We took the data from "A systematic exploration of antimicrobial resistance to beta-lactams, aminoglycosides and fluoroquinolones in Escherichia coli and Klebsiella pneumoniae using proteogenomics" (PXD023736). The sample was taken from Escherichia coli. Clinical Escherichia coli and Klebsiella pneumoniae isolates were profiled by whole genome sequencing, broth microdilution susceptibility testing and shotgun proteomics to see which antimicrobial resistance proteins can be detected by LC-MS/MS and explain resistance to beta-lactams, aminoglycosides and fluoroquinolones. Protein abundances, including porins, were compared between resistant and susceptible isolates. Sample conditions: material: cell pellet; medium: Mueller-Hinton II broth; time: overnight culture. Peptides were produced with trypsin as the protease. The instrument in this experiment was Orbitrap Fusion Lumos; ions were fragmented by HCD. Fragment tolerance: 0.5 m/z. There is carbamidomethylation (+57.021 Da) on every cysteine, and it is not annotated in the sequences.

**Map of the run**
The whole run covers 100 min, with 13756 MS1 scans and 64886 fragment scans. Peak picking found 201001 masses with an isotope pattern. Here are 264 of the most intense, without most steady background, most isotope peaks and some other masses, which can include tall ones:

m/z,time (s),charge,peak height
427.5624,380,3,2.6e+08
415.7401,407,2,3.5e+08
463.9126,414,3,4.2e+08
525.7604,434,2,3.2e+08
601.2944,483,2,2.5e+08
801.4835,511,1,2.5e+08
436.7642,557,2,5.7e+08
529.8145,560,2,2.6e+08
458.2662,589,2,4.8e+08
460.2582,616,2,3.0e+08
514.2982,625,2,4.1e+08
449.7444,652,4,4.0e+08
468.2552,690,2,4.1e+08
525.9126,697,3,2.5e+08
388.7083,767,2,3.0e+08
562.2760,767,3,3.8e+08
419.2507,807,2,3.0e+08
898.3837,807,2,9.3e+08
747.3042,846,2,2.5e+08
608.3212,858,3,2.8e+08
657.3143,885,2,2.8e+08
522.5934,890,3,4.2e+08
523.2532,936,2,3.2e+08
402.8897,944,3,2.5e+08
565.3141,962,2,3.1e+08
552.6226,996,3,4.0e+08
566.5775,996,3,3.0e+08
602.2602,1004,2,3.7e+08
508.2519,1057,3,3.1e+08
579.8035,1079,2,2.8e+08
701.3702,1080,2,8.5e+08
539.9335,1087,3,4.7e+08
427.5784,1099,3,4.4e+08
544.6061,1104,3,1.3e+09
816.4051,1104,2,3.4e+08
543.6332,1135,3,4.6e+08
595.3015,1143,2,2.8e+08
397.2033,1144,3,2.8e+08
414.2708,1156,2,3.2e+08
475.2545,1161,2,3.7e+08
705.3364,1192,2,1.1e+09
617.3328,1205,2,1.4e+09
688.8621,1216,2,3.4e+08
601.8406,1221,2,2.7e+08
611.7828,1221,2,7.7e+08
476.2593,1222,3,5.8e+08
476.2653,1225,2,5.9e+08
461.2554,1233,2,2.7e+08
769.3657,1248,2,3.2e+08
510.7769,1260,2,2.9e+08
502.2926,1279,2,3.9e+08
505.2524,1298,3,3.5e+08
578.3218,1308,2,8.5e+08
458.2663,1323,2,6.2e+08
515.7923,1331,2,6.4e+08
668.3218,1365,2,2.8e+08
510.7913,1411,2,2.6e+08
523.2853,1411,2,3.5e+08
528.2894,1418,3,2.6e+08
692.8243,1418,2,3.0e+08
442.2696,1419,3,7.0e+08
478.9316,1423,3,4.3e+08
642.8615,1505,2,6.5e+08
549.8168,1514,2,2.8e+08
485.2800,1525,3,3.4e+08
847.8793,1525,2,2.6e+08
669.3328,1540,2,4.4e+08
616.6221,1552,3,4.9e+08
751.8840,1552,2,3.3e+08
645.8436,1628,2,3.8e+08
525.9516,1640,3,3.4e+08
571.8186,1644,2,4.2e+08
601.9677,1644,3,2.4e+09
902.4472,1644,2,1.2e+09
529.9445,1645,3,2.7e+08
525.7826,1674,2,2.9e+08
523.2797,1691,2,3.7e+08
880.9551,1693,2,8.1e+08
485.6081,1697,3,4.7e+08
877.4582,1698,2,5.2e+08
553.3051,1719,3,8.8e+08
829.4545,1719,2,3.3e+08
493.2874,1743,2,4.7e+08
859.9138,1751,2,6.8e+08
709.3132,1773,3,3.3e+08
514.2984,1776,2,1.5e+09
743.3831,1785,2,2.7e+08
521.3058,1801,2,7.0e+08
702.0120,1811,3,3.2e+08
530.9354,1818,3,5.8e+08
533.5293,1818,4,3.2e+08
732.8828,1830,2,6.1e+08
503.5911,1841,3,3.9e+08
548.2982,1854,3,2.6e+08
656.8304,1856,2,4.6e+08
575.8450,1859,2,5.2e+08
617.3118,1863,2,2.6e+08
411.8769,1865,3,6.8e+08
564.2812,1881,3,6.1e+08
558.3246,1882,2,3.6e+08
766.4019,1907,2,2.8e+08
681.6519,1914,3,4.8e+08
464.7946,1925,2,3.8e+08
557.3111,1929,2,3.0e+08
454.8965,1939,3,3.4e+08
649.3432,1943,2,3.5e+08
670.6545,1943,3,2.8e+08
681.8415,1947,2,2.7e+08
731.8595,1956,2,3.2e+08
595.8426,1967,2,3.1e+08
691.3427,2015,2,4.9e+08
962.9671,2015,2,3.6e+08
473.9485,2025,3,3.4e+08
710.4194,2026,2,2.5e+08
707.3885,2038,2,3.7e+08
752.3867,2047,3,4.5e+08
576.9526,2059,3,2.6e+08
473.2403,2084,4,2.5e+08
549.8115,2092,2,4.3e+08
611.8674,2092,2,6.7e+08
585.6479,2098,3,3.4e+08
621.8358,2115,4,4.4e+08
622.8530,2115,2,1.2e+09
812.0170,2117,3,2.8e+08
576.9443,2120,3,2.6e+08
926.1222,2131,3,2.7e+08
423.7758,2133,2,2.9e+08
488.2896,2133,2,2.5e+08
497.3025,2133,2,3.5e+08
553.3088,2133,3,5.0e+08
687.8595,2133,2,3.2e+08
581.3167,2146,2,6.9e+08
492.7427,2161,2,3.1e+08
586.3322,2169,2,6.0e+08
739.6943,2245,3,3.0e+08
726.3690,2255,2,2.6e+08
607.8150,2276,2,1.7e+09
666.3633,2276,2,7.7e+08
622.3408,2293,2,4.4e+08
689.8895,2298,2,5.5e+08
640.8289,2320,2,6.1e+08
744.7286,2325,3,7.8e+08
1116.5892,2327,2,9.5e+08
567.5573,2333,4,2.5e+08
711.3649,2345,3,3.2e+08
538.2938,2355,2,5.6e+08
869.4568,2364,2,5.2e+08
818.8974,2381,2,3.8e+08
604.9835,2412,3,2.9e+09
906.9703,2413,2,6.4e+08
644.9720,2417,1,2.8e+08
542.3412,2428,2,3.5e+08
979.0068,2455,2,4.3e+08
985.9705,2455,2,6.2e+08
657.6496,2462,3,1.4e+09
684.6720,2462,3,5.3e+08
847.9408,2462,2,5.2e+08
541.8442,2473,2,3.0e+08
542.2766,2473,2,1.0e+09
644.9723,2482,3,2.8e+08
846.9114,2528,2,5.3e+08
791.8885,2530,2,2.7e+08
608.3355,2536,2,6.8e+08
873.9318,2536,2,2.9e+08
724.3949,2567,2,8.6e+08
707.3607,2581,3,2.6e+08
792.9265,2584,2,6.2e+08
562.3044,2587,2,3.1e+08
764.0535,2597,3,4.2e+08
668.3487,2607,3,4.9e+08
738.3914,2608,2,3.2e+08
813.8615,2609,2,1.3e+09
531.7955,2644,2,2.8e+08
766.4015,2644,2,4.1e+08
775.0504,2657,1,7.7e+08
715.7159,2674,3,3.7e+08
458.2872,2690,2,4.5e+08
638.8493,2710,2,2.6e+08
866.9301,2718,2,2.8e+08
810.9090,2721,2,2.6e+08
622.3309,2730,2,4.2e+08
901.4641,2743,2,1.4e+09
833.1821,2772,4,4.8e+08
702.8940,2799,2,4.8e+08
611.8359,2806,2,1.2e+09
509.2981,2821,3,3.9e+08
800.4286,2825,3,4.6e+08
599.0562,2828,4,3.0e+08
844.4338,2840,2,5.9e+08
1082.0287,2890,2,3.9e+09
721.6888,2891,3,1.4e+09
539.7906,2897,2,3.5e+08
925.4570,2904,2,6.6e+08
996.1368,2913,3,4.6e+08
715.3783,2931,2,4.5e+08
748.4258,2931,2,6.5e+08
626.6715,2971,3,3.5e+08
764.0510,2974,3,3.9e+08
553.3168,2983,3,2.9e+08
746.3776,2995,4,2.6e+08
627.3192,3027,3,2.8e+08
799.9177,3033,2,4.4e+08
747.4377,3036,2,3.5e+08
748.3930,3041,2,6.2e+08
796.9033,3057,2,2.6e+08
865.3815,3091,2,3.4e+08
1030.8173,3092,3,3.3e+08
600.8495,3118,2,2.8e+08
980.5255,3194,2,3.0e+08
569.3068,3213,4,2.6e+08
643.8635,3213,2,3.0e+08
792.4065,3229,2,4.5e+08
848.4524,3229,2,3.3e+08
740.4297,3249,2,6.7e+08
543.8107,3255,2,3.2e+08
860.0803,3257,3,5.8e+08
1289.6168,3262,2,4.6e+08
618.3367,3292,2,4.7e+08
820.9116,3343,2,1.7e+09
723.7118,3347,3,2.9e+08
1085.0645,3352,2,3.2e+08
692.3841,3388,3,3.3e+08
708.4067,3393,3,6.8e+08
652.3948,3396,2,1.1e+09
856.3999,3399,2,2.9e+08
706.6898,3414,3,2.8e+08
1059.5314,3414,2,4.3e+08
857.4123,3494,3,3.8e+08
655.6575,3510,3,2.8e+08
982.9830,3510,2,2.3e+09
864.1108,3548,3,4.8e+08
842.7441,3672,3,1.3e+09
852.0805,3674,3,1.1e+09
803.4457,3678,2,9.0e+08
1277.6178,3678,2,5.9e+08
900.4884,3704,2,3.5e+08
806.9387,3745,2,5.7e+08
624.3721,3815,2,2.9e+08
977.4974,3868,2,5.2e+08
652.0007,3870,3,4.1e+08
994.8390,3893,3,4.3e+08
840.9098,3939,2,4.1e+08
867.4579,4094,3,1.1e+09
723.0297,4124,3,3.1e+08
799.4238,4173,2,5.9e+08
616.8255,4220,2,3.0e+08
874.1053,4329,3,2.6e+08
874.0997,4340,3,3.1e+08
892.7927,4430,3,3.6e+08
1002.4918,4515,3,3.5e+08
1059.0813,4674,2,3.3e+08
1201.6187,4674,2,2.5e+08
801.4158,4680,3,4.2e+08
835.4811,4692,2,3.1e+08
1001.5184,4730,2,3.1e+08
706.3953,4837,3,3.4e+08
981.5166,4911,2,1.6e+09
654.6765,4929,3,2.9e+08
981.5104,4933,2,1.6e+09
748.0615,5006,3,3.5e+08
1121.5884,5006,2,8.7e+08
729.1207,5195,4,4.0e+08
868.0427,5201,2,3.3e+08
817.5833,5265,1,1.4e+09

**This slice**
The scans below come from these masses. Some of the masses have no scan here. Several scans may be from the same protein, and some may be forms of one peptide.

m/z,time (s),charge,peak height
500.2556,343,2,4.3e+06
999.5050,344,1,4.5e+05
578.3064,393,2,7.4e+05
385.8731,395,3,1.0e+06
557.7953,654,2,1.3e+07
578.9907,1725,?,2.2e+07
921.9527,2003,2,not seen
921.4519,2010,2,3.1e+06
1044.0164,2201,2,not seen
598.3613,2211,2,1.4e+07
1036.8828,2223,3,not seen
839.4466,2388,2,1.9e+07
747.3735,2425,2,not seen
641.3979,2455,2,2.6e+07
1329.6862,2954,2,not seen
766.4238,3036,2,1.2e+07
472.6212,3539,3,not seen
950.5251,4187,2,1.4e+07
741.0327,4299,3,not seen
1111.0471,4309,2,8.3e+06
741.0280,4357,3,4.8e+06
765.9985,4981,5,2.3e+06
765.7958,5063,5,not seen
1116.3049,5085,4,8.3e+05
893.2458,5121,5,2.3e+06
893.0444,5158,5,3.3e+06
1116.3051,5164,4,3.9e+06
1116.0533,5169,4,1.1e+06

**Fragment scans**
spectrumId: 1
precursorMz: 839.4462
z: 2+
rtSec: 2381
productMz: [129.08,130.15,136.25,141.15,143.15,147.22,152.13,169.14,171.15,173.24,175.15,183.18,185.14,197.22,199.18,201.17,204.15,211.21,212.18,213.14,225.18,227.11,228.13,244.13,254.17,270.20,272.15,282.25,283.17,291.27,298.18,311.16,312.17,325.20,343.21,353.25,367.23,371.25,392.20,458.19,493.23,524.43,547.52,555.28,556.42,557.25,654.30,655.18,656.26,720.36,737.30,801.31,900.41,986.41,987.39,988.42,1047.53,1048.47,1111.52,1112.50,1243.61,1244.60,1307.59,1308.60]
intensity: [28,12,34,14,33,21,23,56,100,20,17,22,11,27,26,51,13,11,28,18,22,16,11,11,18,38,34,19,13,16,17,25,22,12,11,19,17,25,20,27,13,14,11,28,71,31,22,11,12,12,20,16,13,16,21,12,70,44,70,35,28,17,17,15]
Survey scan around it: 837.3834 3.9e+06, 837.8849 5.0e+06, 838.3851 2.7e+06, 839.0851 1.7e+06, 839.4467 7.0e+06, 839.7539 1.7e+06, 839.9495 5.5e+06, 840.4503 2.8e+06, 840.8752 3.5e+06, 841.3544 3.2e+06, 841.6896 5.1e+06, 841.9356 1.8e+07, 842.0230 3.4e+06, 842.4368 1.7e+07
Peak annotations:
147.22,y1
204.15,y2
291.27,y3
392.20,y4
555.28,y5
654.30,y6
801.31,y7
900.41,y8
1111.52,y10
556.42,y10(2+)
1307.59,y12
171.15,b2
270.20,b3
371.25,b4
129.08,y1-18
353.25,b4-18
143.15,a2
343.21,a4
136.25,imm(Y)
655.18,y6+i
1112.50,y10+i
1308.60,y12+i
First choice: VAVTPVPNVM[+15.9949]VYTSGK
Reliability: 0.99

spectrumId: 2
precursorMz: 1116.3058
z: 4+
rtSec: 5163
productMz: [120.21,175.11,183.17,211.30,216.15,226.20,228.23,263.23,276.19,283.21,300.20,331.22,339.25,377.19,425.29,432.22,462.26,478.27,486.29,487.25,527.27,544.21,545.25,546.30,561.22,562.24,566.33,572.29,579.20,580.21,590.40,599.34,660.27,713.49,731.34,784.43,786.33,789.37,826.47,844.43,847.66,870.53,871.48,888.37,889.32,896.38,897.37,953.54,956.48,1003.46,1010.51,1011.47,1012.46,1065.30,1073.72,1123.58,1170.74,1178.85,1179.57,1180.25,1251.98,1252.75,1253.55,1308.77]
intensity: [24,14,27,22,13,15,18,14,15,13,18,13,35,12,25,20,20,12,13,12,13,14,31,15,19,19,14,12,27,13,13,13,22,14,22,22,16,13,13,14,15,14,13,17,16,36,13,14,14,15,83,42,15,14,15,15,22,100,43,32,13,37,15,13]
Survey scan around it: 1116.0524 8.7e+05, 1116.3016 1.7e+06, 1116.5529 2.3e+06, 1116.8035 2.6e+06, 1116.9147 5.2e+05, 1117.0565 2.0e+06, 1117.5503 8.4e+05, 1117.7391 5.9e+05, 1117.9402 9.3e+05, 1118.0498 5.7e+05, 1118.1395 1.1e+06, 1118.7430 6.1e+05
Peak annotations:
175.11,y1
276.19,y2
462.26,y4
590.40,y5
784.43,y7
1010.51,y9
1123.58,y10
1308.77,y12
847.66,y15(2+)
953.54,y17(2+)
1178.85,y21(2+)
1252.75,y22(2+)
432.22,b4
579.20,b5
789.37,b7
888.37,b8
1003.46,b9
572.29,y5-18
561.22,b5-18
896.38,y16(2+) or y8-17
120.21,imm(F)
580.21,b5+i
1011.47,y9+i
First choice: TTNDM[+15.9949]PIVDPQGFDALNLFPLQIN[+0.9840]PHFTNALPEGHKGETR
Reliability: 0.25
Other possibilities: TTNDM[+15.9949]PIVDPQGFDALNLFPLQINPHFTNALPEGHKGETR at M+1, 0.25; TTNDM[+15.9949]PIVDPQGFDALNLFPLQINPHFTN[+0.9840]ALPEGHKGETR, 0.25

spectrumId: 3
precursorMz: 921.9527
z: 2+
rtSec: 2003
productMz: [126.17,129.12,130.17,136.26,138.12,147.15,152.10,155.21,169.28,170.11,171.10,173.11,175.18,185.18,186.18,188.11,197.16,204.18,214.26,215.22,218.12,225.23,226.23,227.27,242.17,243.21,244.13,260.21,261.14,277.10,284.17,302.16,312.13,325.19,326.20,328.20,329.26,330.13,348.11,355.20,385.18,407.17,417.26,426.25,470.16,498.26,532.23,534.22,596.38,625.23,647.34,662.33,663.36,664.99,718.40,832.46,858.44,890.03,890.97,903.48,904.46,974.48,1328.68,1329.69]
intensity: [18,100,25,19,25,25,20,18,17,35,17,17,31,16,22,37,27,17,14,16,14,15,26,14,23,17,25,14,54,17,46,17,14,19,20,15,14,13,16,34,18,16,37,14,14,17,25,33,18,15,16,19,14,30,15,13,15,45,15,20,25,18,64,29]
Peak annotations:
147.15,y1
261.14,y2
417.26,y4
532.23,y5
647.34,y6
718.40,y7
242.17,b2
129.12,y1-18
244.13,y2-17
225.23,b2-17
312.13,b3-17
596.38,b6-18
214.26,a2
First choice: KLSATLESM[+15.9949]FADDGVNK at M+1
Reliability: 0.99

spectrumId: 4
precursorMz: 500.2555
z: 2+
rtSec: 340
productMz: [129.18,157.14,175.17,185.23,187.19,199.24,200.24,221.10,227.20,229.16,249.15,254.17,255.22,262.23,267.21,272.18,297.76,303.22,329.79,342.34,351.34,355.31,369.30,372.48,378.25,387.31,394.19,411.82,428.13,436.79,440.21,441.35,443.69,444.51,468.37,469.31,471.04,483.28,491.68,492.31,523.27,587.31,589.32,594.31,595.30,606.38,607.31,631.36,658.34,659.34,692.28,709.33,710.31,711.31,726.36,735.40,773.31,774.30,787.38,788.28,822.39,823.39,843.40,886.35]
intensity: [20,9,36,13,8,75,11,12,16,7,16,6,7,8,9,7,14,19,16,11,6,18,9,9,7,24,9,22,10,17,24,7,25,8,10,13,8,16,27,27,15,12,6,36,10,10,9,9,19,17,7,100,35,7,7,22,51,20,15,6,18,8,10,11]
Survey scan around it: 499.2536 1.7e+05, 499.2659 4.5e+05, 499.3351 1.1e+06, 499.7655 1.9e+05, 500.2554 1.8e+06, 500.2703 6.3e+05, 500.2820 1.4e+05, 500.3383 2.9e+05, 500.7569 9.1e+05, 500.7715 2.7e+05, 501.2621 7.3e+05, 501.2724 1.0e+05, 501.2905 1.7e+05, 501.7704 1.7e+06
Peak annotations:
175.17,y1
303.22,y2
440.21,y3
587.31,y4
658.34,y5
329.79,y5(2+)
773.31,y6
387.31,y6(2+)
886.35,y7
443.69,y7(2+)
227.20,b2
342.34,b3
157.14,y1-18
378.25,y6-18(2+)
199.24,a2
441.35,y3+i
774.30,y6+i
First choice: LLDAM[+15.9949]HQR
Reliability: 0.99

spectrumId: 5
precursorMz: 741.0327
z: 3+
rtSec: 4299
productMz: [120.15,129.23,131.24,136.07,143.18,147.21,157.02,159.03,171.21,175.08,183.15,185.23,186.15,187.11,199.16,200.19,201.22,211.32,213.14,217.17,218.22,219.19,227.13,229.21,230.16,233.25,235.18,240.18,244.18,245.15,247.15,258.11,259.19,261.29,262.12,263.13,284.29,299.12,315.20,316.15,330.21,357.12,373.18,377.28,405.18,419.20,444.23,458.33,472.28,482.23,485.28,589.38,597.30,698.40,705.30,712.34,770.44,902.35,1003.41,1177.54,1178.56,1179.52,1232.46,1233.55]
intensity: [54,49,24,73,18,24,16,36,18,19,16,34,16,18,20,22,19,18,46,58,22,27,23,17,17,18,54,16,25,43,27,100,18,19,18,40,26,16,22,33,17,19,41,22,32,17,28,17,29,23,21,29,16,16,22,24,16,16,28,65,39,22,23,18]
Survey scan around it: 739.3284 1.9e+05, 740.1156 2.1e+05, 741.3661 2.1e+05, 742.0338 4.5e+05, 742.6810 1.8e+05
Peak annotations:
147.21,y1
482.23,y4
597.30,y5
712.34,y6
902.35,y7
1003.41,y8
1232.46,y10
159.03,b2
258.11,b3
405.18,b4
200.19,y2-18
240.18,b3-18
230.16,a3
120.15,imm(F)
136.07,imm(Y)
1233.55,y10+i
First choice: SAVFIPFAGVTQTW[+3.9949]DDYTAK
Reliability: 0.90

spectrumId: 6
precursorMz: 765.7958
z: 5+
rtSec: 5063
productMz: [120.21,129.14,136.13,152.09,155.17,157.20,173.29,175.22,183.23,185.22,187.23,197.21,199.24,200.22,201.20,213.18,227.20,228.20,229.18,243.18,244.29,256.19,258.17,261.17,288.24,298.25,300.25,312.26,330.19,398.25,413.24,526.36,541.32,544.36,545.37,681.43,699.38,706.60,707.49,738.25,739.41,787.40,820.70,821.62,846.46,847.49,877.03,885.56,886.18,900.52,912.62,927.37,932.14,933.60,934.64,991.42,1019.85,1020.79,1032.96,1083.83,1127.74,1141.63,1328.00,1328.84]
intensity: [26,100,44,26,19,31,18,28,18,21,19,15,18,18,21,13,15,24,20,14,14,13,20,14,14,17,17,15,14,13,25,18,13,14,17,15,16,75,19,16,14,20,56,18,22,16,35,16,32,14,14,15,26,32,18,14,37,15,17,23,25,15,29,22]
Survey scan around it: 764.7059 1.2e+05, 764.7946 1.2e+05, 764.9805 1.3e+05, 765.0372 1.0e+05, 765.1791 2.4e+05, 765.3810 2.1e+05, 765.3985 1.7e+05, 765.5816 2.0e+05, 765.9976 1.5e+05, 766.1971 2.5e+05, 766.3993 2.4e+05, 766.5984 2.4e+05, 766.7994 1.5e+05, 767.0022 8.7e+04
Peak annotations:
175.22,y1
545.37,y4
706.60,y12(2+)
820.70,y14(2+)
877.03,y15(2+)
933.60,y16(2+)
1019.85,y18(2+)
1083.83,y19(2+)
1328.00,y23(2+)
129.14,b2
544.36,b7
157.20,y1-18
330.19,a5
885.56,b18-18(2+) or y23(3+)
120.21,imm(F)
136.13,imm(Y)
First choice: AGAGTDAAIDSLKPYLDKGDIIIDGGNTFFQDTIRR
Reliability: 0.99

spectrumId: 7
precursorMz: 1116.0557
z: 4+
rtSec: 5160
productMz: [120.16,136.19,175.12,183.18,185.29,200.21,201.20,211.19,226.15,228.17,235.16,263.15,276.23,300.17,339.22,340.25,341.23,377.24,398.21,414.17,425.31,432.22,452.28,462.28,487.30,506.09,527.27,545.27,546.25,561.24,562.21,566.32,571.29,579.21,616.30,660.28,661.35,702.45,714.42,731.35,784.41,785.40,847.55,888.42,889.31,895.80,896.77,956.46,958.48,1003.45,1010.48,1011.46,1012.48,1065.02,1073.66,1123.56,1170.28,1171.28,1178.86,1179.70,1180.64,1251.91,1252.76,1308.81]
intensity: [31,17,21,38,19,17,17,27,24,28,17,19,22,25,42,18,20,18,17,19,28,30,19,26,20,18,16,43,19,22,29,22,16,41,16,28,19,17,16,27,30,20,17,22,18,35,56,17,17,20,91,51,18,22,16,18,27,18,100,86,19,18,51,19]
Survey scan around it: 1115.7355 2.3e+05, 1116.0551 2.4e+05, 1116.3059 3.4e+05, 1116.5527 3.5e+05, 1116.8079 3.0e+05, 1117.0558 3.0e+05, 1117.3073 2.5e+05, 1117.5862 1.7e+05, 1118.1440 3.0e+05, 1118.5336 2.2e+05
Peak annotations:
175.12,y1
276.23,y2
462.28,y4
784.41,y7
1010.48,y9
1123.56,y10
847.55,y15(2+)
1073.66,y19(2+)
1178.86,y21(2+)
432.22,b4
579.21,b5
888.42,b8
1003.45,b9
300.17,b3-17
414.17,b4-18
561.24,b5-18
562.21,b5-17 or y10(2+)
1308.81,y23(2+) or y12
120.16,imm(F)
785.40,y7+i
1011.46,y9+i
First choice: TTNDM[+15.9949]PIVDPQGFDALNLFPLQINPHFTNALPEGHKGETR
Reliability: 0.90

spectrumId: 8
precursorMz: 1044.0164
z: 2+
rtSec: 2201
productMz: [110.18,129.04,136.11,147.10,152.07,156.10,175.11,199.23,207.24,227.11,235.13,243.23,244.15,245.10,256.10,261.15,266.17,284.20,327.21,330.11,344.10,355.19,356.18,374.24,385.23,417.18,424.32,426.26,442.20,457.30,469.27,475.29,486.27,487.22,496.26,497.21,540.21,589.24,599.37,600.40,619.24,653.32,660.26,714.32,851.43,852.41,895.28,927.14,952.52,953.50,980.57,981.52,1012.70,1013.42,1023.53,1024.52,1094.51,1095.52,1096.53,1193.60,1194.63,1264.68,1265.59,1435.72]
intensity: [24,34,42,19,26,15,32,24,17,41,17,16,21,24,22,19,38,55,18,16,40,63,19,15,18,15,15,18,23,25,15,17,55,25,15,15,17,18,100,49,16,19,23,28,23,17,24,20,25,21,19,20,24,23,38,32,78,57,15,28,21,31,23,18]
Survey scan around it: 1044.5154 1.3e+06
Peak annotations:
175.11,y1
486.27,y4
599.37,y5
714.32,y6
851.43,y7
952.52,y8
1023.53,y9
1094.51,y10
1193.60,y11
1264.68,y12
927.14,y17(2+)
235.13,b2
589.24,b5
469.27,y4-17
110.18,imm(H)
136.11,imm(Y)
600.40,y5+i
1095.52,y10+i
1194.63,y11+i
1265.59,y12+i
First choice: AYPEQSM[+15.9949]AVAATHDLPTLR
Reliability: 0.99

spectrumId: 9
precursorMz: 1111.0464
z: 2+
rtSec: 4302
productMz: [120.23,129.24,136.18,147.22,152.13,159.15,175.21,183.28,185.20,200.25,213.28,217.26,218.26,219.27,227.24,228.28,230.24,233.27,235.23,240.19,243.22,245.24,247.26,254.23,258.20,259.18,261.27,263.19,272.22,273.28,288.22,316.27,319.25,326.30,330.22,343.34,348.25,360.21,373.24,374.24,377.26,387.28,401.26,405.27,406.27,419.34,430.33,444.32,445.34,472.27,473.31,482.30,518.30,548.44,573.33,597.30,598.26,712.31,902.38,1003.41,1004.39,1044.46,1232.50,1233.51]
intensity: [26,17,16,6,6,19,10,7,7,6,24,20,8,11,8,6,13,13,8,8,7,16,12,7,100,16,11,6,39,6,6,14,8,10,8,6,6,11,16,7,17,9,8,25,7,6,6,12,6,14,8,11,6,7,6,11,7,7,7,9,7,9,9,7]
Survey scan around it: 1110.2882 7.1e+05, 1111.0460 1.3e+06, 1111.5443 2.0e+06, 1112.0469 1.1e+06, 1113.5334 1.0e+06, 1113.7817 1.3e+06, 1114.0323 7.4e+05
Same neutral mass as scan 5, in a different charge state and at about the same time. Shared peaks include that scan's b4, y1, y4, y5, y6, y7, y8 and y10.
Peak annotations:
147.22,y1
319.25,y3
482.30,y4
597.30,y5
712.31,y6
902.38,y7
1003.41,y8
1232.50,y10
159.15,b2
258.20,b3
405.27,b4
518.30,b5
129.24,y1-18
200.25,y2-18
240.19,b3-18
387.28,b4-18
230.24,a3
377.26,a4
120.23,imm(F)
136.18,imm(Y)
406.27,b4+i
1004.39,y8+i
1233.51,y10+i
First choice: SAVFIPFAGVTQTW[+3.9949]DDYTAK
Reliability: 0.90

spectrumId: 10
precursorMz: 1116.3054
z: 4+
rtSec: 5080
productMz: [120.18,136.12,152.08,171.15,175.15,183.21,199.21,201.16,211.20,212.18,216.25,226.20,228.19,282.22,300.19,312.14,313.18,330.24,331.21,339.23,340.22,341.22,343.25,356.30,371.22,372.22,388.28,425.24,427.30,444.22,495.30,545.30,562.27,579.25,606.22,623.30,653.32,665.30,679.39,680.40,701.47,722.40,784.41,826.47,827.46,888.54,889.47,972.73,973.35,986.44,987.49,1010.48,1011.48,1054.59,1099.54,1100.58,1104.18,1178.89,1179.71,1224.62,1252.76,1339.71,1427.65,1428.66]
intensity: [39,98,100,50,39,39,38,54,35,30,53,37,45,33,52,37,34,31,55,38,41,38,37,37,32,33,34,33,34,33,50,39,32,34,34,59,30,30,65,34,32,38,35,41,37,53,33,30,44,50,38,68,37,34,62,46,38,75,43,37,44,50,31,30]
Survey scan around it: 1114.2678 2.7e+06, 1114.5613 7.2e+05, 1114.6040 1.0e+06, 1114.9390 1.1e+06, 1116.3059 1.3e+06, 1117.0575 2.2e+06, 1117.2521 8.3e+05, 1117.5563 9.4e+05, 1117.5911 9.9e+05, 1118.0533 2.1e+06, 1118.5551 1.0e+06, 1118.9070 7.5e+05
Peak annotations:
175.15,y1
784.41,y7
1010.48,y9
1178.89,y21(2+)
579.25,b5
888.54,b8
120.18,imm(F)
889.47,b8+i
1011.48,y9+i
First choice: TTNDM[+15.9949]PIVDPQGFDALNLFPLQINPHFTNALPEGHKGETR at M+1
Reliability: 0.25
Other possibilities: TTNDM[+15.9949]PIVDPQGFDALNLFPLQIN[+0.9840]PHFTNALPEGHKGETR, 0.10; TTNDM[+15.9949]PIVDPQGFDALNLFPLQINPHFTN[+0.9840]ALPEGHKGETR, 0.10
Deamidation and a 13C precursor both add about 1 Da.

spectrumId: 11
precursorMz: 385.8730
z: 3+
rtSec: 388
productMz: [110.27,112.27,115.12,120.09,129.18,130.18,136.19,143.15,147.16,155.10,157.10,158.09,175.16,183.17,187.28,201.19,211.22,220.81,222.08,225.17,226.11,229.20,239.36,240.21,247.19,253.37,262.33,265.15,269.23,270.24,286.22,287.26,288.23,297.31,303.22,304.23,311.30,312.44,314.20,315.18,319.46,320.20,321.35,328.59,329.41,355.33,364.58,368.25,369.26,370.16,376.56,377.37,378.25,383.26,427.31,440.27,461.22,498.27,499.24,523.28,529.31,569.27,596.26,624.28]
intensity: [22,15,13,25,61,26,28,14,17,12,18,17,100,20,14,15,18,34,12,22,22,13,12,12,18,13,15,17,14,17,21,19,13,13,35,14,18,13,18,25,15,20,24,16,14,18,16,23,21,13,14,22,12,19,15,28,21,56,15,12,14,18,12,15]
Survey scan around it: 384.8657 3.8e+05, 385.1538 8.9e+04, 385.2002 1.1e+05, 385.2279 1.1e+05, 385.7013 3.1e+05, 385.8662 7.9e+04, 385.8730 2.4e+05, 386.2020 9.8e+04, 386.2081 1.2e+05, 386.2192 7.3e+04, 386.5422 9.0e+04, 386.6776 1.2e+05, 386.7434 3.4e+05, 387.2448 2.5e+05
Relative to scan 4, this peptide measures about 156.10 Da heavier. The peaks in common include scan 4's y1, y2 and y3. Shifted by that mass: scan 4's b2 to 383.26 (b3 here), b3 to 498.27 (b4 here).
Peak annotations:
175.16,y1
303.22,y2
440.27,y3
270.24,b2
383.26,b3
498.27,b4
569.27,b5
427.31,b7(2+)
157.10,y1-18
129.18,a1
355.33,a3
499.24,b4+i
First choice: RLLDAM[+15.9949]HQR
Reliability: 0.99

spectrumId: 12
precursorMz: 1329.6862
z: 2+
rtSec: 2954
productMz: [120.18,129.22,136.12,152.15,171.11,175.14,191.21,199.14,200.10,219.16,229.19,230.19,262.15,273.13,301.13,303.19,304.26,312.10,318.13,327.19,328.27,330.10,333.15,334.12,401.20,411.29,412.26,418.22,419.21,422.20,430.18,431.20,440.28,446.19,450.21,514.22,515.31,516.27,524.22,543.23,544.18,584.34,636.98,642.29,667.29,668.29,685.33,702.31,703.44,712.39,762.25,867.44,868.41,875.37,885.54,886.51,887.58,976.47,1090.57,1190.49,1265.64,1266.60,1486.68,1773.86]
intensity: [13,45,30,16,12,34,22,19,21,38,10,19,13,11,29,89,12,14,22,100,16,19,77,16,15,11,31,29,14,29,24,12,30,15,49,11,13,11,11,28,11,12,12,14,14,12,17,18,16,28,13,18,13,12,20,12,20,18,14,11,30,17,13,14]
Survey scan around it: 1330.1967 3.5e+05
Peak annotations:
175.14,y1
303.19,y2
418.22,y3
762.25,y6
875.37,y7
976.47,y8
1190.49,y10
1773.86,y15
887.58,y15(2+)
219.16,b2
333.15,b3
446.19,b4
543.23,b5
885.54,b8
401.20,y3-17
867.44,b8-18
191.21,a2
515.31,a5
120.18,imm(F)
136.12,imm(Y)
544.18,b5+i
886.51,b8+i
First choice: AFNLPTKLPEGYHTLTLTQDDQR
Reliability: 0.99

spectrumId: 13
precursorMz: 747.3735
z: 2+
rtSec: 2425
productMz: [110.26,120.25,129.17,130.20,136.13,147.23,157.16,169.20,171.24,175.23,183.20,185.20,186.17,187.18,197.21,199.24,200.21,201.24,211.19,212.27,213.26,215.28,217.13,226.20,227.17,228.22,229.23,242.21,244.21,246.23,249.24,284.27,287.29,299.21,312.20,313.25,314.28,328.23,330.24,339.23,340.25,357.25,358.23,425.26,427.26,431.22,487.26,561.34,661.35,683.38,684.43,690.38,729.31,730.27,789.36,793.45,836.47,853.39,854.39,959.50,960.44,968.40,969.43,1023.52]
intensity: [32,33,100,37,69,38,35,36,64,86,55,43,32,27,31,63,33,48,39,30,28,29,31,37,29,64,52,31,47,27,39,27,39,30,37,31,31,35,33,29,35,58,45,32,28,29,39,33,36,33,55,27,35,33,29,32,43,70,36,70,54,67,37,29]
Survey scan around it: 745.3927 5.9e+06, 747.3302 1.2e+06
Peak annotations:
175.23,y1
561.34,y4
690.38,y5
853.39,y6
968.40,y7
199.24,b2
427.26,b4
157.16,y1-18
431.22,y3-17
171.24,a2
136.13,imm(Y)
854.39,y6+i
969.43,y7+i
First choice: VVNNVDYELLCR
Reliability: 0.99

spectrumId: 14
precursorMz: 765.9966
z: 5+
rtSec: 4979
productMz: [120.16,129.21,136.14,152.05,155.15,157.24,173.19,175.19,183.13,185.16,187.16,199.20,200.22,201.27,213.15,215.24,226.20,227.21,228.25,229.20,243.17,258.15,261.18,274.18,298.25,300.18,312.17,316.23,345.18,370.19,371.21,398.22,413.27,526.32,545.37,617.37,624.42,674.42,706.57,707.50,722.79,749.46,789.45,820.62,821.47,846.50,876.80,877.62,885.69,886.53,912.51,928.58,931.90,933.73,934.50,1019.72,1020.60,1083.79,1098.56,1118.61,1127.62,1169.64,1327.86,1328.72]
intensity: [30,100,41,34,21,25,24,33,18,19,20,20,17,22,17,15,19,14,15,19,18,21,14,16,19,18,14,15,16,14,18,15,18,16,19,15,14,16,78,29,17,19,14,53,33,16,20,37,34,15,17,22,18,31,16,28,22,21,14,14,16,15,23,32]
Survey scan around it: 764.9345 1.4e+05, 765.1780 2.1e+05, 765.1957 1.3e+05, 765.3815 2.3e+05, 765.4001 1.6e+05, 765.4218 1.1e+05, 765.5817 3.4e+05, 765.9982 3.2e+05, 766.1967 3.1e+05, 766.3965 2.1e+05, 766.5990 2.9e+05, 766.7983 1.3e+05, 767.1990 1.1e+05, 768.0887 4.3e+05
Peak annotations:
175.19,y1
545.37,y4
706.57,y12(2+)
820.62,y14(2+)
933.73,y16(2+)
1019.72,y18(2+)
1083.79,y19(2+)
1327.86,y23(2+)
1118.61,y30(3+)
129.21,b2
526.32,b7-18
885.69,y23(3+) or b18-18(2+)
120.16,imm(F)
136.14,imm(Y)
First choice: AGAGTDAAIDSLKPYLDKGDIIIDGGNTFFQDTIRR at M+1
Reliability: 0.90

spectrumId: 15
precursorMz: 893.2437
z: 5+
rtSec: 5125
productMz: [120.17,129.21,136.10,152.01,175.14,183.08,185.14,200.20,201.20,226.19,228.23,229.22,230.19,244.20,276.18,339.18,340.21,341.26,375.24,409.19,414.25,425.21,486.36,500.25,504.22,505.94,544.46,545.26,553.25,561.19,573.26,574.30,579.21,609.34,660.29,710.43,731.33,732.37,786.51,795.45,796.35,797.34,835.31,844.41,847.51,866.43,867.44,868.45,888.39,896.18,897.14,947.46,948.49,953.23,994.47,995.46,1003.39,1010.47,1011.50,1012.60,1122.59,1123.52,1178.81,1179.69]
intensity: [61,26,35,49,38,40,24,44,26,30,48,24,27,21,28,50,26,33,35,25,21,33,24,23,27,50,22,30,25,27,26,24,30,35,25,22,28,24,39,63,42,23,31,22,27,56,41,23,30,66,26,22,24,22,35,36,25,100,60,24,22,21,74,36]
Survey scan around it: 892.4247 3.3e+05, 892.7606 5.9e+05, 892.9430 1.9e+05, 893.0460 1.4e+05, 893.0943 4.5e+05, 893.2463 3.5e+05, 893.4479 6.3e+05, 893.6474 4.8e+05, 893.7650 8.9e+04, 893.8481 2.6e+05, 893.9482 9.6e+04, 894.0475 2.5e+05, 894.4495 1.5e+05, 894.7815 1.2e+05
Peak annotations:
175.14,y1
276.18,y2
1010.47,y9
505.94,y9(2+)
847.51,y15(2+)
896.18,y16(2+)
953.23,y17(2+)
1178.81,y21(2+)
835.31,y22(3+)
579.21,b5
888.39,b8
1003.39,b9
573.26,y5-17
710.43,y6-17
185.14,b2-18
414.25,b4-18
561.19,b5-18
120.17,imm(F)
1011.50,y9+i
First choice: TTNDM[+15.9949]PIVDPQGFDALNLFPLQINPHFTNALPEGHKGETR at M+1
Reliability: 0.45
Other possibilities: TTNDM[+15.9949]PIVDPQGFDALN[+0.9840]LFPLQINPHFTNALPEGHKGETR, 0.15; TTNDM[+15.9949]PIVDPQGFDALNLFPLQIN[+0.9840]PHFTNALPEGHKGETR, 0.10; TTNDM[+15.9949]PIVDPQGFDALNLFPLQ[+0.9840]INPHFTNALPEGHKGETR, 0.05

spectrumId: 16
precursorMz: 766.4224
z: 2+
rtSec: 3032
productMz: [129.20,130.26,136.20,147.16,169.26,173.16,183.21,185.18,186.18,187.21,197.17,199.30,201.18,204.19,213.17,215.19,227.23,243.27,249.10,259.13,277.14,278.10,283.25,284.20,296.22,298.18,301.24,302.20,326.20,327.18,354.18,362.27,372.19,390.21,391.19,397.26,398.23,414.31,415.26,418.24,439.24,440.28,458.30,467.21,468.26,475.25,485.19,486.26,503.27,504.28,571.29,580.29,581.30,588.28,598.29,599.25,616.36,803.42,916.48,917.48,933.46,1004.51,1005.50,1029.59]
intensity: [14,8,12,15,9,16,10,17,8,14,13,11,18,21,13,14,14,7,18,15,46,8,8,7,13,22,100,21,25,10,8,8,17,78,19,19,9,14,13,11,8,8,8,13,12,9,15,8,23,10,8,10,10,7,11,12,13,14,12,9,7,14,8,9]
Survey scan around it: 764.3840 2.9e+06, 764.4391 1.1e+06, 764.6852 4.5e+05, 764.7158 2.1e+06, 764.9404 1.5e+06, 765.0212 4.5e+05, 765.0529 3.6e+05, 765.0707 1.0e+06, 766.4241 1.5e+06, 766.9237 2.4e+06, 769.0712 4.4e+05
Peak annotations:
147.16,y1
204.19,y2
301.24,y3
414.31,y4
803.42,y8
916.48,y9
1029.59,y10
277.14,b2
390.21,b3
503.27,b4
616.36,b5
129.20,y1-18
283.25,y3-18
397.26,y4-17
259.13,b2-18
372.19,b3-18
485.19,b4-18
598.29,b5-18
249.10,a2
362.27,a3
475.25,a4
588.28,a5
391.19,b3+i
504.28,b4+i
917.48,y9+i
First choice: M[+15.9949]ELLLLSNSTLPGK
Reliability: 0.99

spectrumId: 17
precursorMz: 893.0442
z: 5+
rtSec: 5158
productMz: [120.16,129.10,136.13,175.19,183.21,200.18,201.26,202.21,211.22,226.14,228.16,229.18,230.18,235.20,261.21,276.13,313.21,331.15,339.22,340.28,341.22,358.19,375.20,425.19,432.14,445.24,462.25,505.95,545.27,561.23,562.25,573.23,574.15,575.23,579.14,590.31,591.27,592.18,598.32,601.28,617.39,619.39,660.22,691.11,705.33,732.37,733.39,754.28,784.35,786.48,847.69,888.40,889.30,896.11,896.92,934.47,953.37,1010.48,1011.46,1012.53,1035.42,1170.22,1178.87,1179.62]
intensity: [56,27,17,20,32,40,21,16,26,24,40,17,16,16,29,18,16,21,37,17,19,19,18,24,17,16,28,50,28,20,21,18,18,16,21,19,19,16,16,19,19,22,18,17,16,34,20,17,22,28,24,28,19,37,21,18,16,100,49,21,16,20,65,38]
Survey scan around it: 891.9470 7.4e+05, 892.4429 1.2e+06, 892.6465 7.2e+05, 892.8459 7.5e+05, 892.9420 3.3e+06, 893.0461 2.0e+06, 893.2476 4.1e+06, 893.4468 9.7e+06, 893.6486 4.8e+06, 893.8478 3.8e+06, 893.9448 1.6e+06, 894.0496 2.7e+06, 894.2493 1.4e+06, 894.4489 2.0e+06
The same neutral mass as scan 7, in a different charge state and at about the same time. Recurring here: that scan's b8, y1, y2, y4, y7, y9, y15(2+) and y21(2+).
Peak annotations:
175.19,y1
276.13,y2
462.25,y4
590.31,y5
784.35,y7
1010.48,y9
505.95,y9(2+)
705.33,y13(2+)
847.69,y15(2+)
896.11,y16(2+)
1178.87,y21(2+)
432.14,b4
579.14,b5
888.40,b8
573.23,y5-17
561.23,b5-18
562.25,b5-17 or y10(2+)
120.16,imm(F)
889.30,b8+i
1011.46,y9+i
First choice: TTNDM[+15.9949]PIVDPQGFDALNLFPLQINPHFTNALPEGHKGETR
Reliability: 0.90

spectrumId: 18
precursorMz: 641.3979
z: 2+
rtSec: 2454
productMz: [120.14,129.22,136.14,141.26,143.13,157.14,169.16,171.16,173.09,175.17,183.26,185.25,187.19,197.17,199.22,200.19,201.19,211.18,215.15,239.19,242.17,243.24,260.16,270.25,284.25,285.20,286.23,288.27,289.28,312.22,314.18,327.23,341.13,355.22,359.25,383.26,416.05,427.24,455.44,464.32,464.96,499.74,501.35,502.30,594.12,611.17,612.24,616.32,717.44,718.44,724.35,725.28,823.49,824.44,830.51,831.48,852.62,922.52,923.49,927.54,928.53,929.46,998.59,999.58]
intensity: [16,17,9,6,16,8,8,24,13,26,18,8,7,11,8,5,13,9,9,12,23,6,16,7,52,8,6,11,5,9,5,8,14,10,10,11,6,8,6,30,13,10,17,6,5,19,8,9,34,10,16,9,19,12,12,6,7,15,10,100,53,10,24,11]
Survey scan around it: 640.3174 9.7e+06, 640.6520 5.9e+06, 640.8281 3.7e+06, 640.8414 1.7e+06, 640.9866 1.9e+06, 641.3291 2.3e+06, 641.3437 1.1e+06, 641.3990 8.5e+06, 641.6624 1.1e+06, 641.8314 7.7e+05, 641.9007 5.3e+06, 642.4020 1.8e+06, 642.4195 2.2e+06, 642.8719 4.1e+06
Peak annotations:
175.17,y1
501.35,y4
616.32,y5
717.44,y6
359.25,y6(2+)
830.51,y7
416.05,y7(2+)
927.54,y8
464.32,y8(2+)
998.59,y9
171.16,b2
284.25,b3
355.22,b4
157.14,y1-18
455.44,y8-18(2+)
143.13,a2
327.23,a4
852.62,a9
502.30,y4+i
718.44,y6+i
831.48,y7+i
928.53,y8+i
999.58,y9+i
First choice: GLLAPITDVVKR
Reliability: 0.99

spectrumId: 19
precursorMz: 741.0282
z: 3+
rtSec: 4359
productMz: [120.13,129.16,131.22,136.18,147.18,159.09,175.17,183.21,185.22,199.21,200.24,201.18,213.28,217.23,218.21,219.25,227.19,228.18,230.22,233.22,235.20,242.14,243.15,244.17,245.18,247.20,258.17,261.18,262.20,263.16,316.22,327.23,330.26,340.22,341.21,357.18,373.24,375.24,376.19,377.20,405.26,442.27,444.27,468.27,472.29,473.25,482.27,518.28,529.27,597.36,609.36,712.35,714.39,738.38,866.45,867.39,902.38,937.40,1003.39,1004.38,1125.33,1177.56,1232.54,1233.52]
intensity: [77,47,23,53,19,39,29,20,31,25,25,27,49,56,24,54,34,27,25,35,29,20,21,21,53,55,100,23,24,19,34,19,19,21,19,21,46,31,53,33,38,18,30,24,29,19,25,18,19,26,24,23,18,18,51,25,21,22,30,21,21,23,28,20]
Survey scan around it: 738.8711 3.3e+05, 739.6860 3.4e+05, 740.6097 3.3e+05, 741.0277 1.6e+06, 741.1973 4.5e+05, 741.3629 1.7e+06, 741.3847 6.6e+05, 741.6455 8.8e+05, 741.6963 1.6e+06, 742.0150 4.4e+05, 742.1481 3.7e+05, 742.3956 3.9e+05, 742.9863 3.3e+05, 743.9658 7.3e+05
The same precursor as scan 5. Shared peaks include that scan's b4, y1, y4, y5, y6, y7, y8 and y10.
Peak annotations:
147.18,y1
482.27,y4
597.36,y5
712.35,y6
902.38,y7
1003.39,y8
1232.54,y10
159.09,b2
258.17,b3
405.26,b4
518.28,b5
129.16,y1-18
201.18,y2-17
131.22,a2
230.22,a3
120.13,imm(F)
136.18,imm(Y)
1004.38,y8+i
1233.52,y10+i
First choice: SAVFIPFAGVTQTW[+3.9949]DDYTAK
Reliability: 0.90

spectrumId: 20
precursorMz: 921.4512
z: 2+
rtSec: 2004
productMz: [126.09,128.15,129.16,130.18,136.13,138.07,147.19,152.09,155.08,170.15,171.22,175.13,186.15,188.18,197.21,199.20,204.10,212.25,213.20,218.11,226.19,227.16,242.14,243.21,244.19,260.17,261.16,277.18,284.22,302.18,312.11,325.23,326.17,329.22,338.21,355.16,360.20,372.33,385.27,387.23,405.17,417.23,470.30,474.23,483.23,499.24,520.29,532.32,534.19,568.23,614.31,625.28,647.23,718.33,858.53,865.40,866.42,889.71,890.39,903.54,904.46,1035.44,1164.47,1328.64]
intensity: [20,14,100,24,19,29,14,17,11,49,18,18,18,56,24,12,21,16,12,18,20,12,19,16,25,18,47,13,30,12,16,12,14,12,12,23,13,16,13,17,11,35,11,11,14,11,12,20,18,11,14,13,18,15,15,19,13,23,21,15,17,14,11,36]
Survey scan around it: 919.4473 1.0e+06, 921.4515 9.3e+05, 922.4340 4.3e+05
Peak annotations:
147.19,y1
261.16,y2
360.20,y3
417.23,y4
532.32,y5
647.23,y6
718.33,y7
865.40,y8
242.14,b2
329.22,b3
614.31,b6
129.16,y1-18
312.11,b3-17
483.23,b5-18
372.33,a4
866.42,y8+i
First choice: KLSATLESM[+15.9949]FADDGVNK
Reliability: 0.99

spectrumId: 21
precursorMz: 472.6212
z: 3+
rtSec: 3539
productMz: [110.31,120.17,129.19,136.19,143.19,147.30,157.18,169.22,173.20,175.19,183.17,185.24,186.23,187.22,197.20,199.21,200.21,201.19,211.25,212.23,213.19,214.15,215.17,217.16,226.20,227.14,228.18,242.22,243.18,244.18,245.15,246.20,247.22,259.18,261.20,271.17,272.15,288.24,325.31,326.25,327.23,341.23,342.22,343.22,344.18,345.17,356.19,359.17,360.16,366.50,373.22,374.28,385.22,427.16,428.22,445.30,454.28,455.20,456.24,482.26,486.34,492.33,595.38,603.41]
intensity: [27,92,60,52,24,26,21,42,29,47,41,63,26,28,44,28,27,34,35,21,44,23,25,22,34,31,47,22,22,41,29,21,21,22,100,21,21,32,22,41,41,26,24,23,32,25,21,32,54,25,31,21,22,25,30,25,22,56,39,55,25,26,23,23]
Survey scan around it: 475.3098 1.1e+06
Peak annotations:
175.19,y1
288.24,y2
385.22,y3
482.26,y4
595.38,y5
228.18,b2
327.23,b3
157.18,y1-18
271.17,y2-17
120.17,imm(F)
First choice: LNVFPIHLPPLR
Reliability: 0.99

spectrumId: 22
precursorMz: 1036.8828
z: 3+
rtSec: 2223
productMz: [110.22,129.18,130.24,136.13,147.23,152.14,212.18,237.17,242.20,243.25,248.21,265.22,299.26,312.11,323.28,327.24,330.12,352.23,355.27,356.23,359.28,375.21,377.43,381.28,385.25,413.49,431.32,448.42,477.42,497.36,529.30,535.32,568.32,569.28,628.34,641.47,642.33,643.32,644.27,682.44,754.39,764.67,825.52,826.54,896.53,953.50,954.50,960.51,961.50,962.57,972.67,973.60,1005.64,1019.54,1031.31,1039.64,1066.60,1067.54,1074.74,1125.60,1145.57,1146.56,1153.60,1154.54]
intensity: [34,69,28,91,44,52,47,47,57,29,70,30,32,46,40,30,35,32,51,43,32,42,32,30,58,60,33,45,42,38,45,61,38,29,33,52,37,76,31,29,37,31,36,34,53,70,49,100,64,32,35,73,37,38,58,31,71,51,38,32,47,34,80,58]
Peak annotations:
147.23,y1
248.21,y2
535.32,y5
960.51,y9
1145.57,y11
385.25,b3
754.39,b7
825.52,b8
413.49,b8(2+)
896.53,b9
953.50,b10
477.42,b10(2+)
1066.60,b11
1153.60,b12
764.67,b15(2+)
1074.74,b21(2+)
242.20,a2
129.18,a1 or y1-18
110.22,imm(H)
136.13,imm(Y)
954.50,b10+i
961.50,y9+i
1067.54,b11+i
1146.56,y11+i
1154.54,b12+i
First choice: RLDNAALAAGISPNYINAHGKPQSISAETK at M+1
Reliability: 0.80

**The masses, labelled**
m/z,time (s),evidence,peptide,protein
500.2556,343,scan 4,LLDAM[+15.9949]HQR,malQ
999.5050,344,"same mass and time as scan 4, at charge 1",LLDAM[+15.9949]HQR,malQ
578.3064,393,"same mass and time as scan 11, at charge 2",RLLDAM[+15.9949]HQR,malQ
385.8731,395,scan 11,RLLDAM[+15.9949]HQR,malQ
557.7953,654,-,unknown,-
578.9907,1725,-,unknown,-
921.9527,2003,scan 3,KLSATLESM[+15.9949]FADDGVNK at M+1,malQ
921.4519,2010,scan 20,KLSATLESM[+15.9949]FADDGVNK,malQ
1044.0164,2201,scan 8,AYPEQSM[+15.9949]AVAATHDLPTLR,malQ
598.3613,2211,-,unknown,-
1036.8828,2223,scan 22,RLDNAALAAGISPNYINAHGKPQSISAETK at M+1 (uncertain),"malQ, if the peptide is right"
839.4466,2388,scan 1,VAVTPVPNVM[+15.9949]VYTSGK,malQ
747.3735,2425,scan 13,VVNNVDYELLCR,fhlA
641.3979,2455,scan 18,GLLAPITDVVKR,pepE
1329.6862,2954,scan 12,AFNLPTKLPEGYHTLTLTQDDQR,malQ
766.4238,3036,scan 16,M[+15.9949]ELLLLSNSTLPGK,pepE
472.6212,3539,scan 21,LNVFPIHLPPLR,fhlA
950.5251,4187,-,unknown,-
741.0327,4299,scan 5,SAVFIPFAGVTQTW[+3.9949]DDYTAK,pepE
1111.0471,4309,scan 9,SAVFIPFAGVTQTW[+3.9949]DDYTAK,pepE
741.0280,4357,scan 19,SAVFIPFAGVTQTW[+3.9949]DDYTAK,pepE
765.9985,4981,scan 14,AGAGTDAAIDSLKPYLDKGDIIIDGGNTFFQDTIRR at M+1,gnd
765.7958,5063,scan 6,AGAGTDAAIDSLKPYLDKGDIIIDGGNTFFQDTIRR,gnd
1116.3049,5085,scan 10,TTNDM[+15.9949]PIVDPQGFDALNLFPLQINPHFTNALPEGHKGETR at M+1 (only a guess),"pepE, if the peptide is right"
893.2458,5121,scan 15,TTNDM[+15.9949]PIVDPQGFDALNLFPLQINPHFTNALPEGHKGETR at M+1 (only a guess),"pepE, if the peptide is right"
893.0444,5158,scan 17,TTNDM[+15.9949]PIVDPQGFDALNLFPLQINPHFTNALPEGHKGETR,pepE
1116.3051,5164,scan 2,TTNDM[+15.9949]PIVDPQGFDALNLFPLQIN[+0.9840]PHFTNALPEGHKGETR (only a guess),"pepE, if the peptide is right"
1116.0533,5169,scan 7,TTNDM[+15.9949]PIVDPQGFDALNLFPLQINPHFTNALPEGHKGETR,pepE

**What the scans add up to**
- Scans 1, 3, 4, 8, 11, 12 and 20: 6 peptides of 4-alpha-glucanotransferase (malQ, P15977). These scans cover residues 36-44, 49-64, 97-119, 535-553 and 662-678 of its 694 residues. Scan 22 may belong here too.
- Scans 5, 7, 9, 16, 17, 18 and 19: 4 peptides of Peptidase E (pepE, P0A7C7). These scans cover residues 1-14, 33-52, 101-112 and 132-171 of its 229 residues. Scans 2, 10 and 15 may belong here too.
- Scans 13 and 21: 2 peptides of Formate hydrogenlyase transcriptional activator FhlA (fhlA, P19323). These scans cover residues 171-182 and 542-553 of its 692 residues.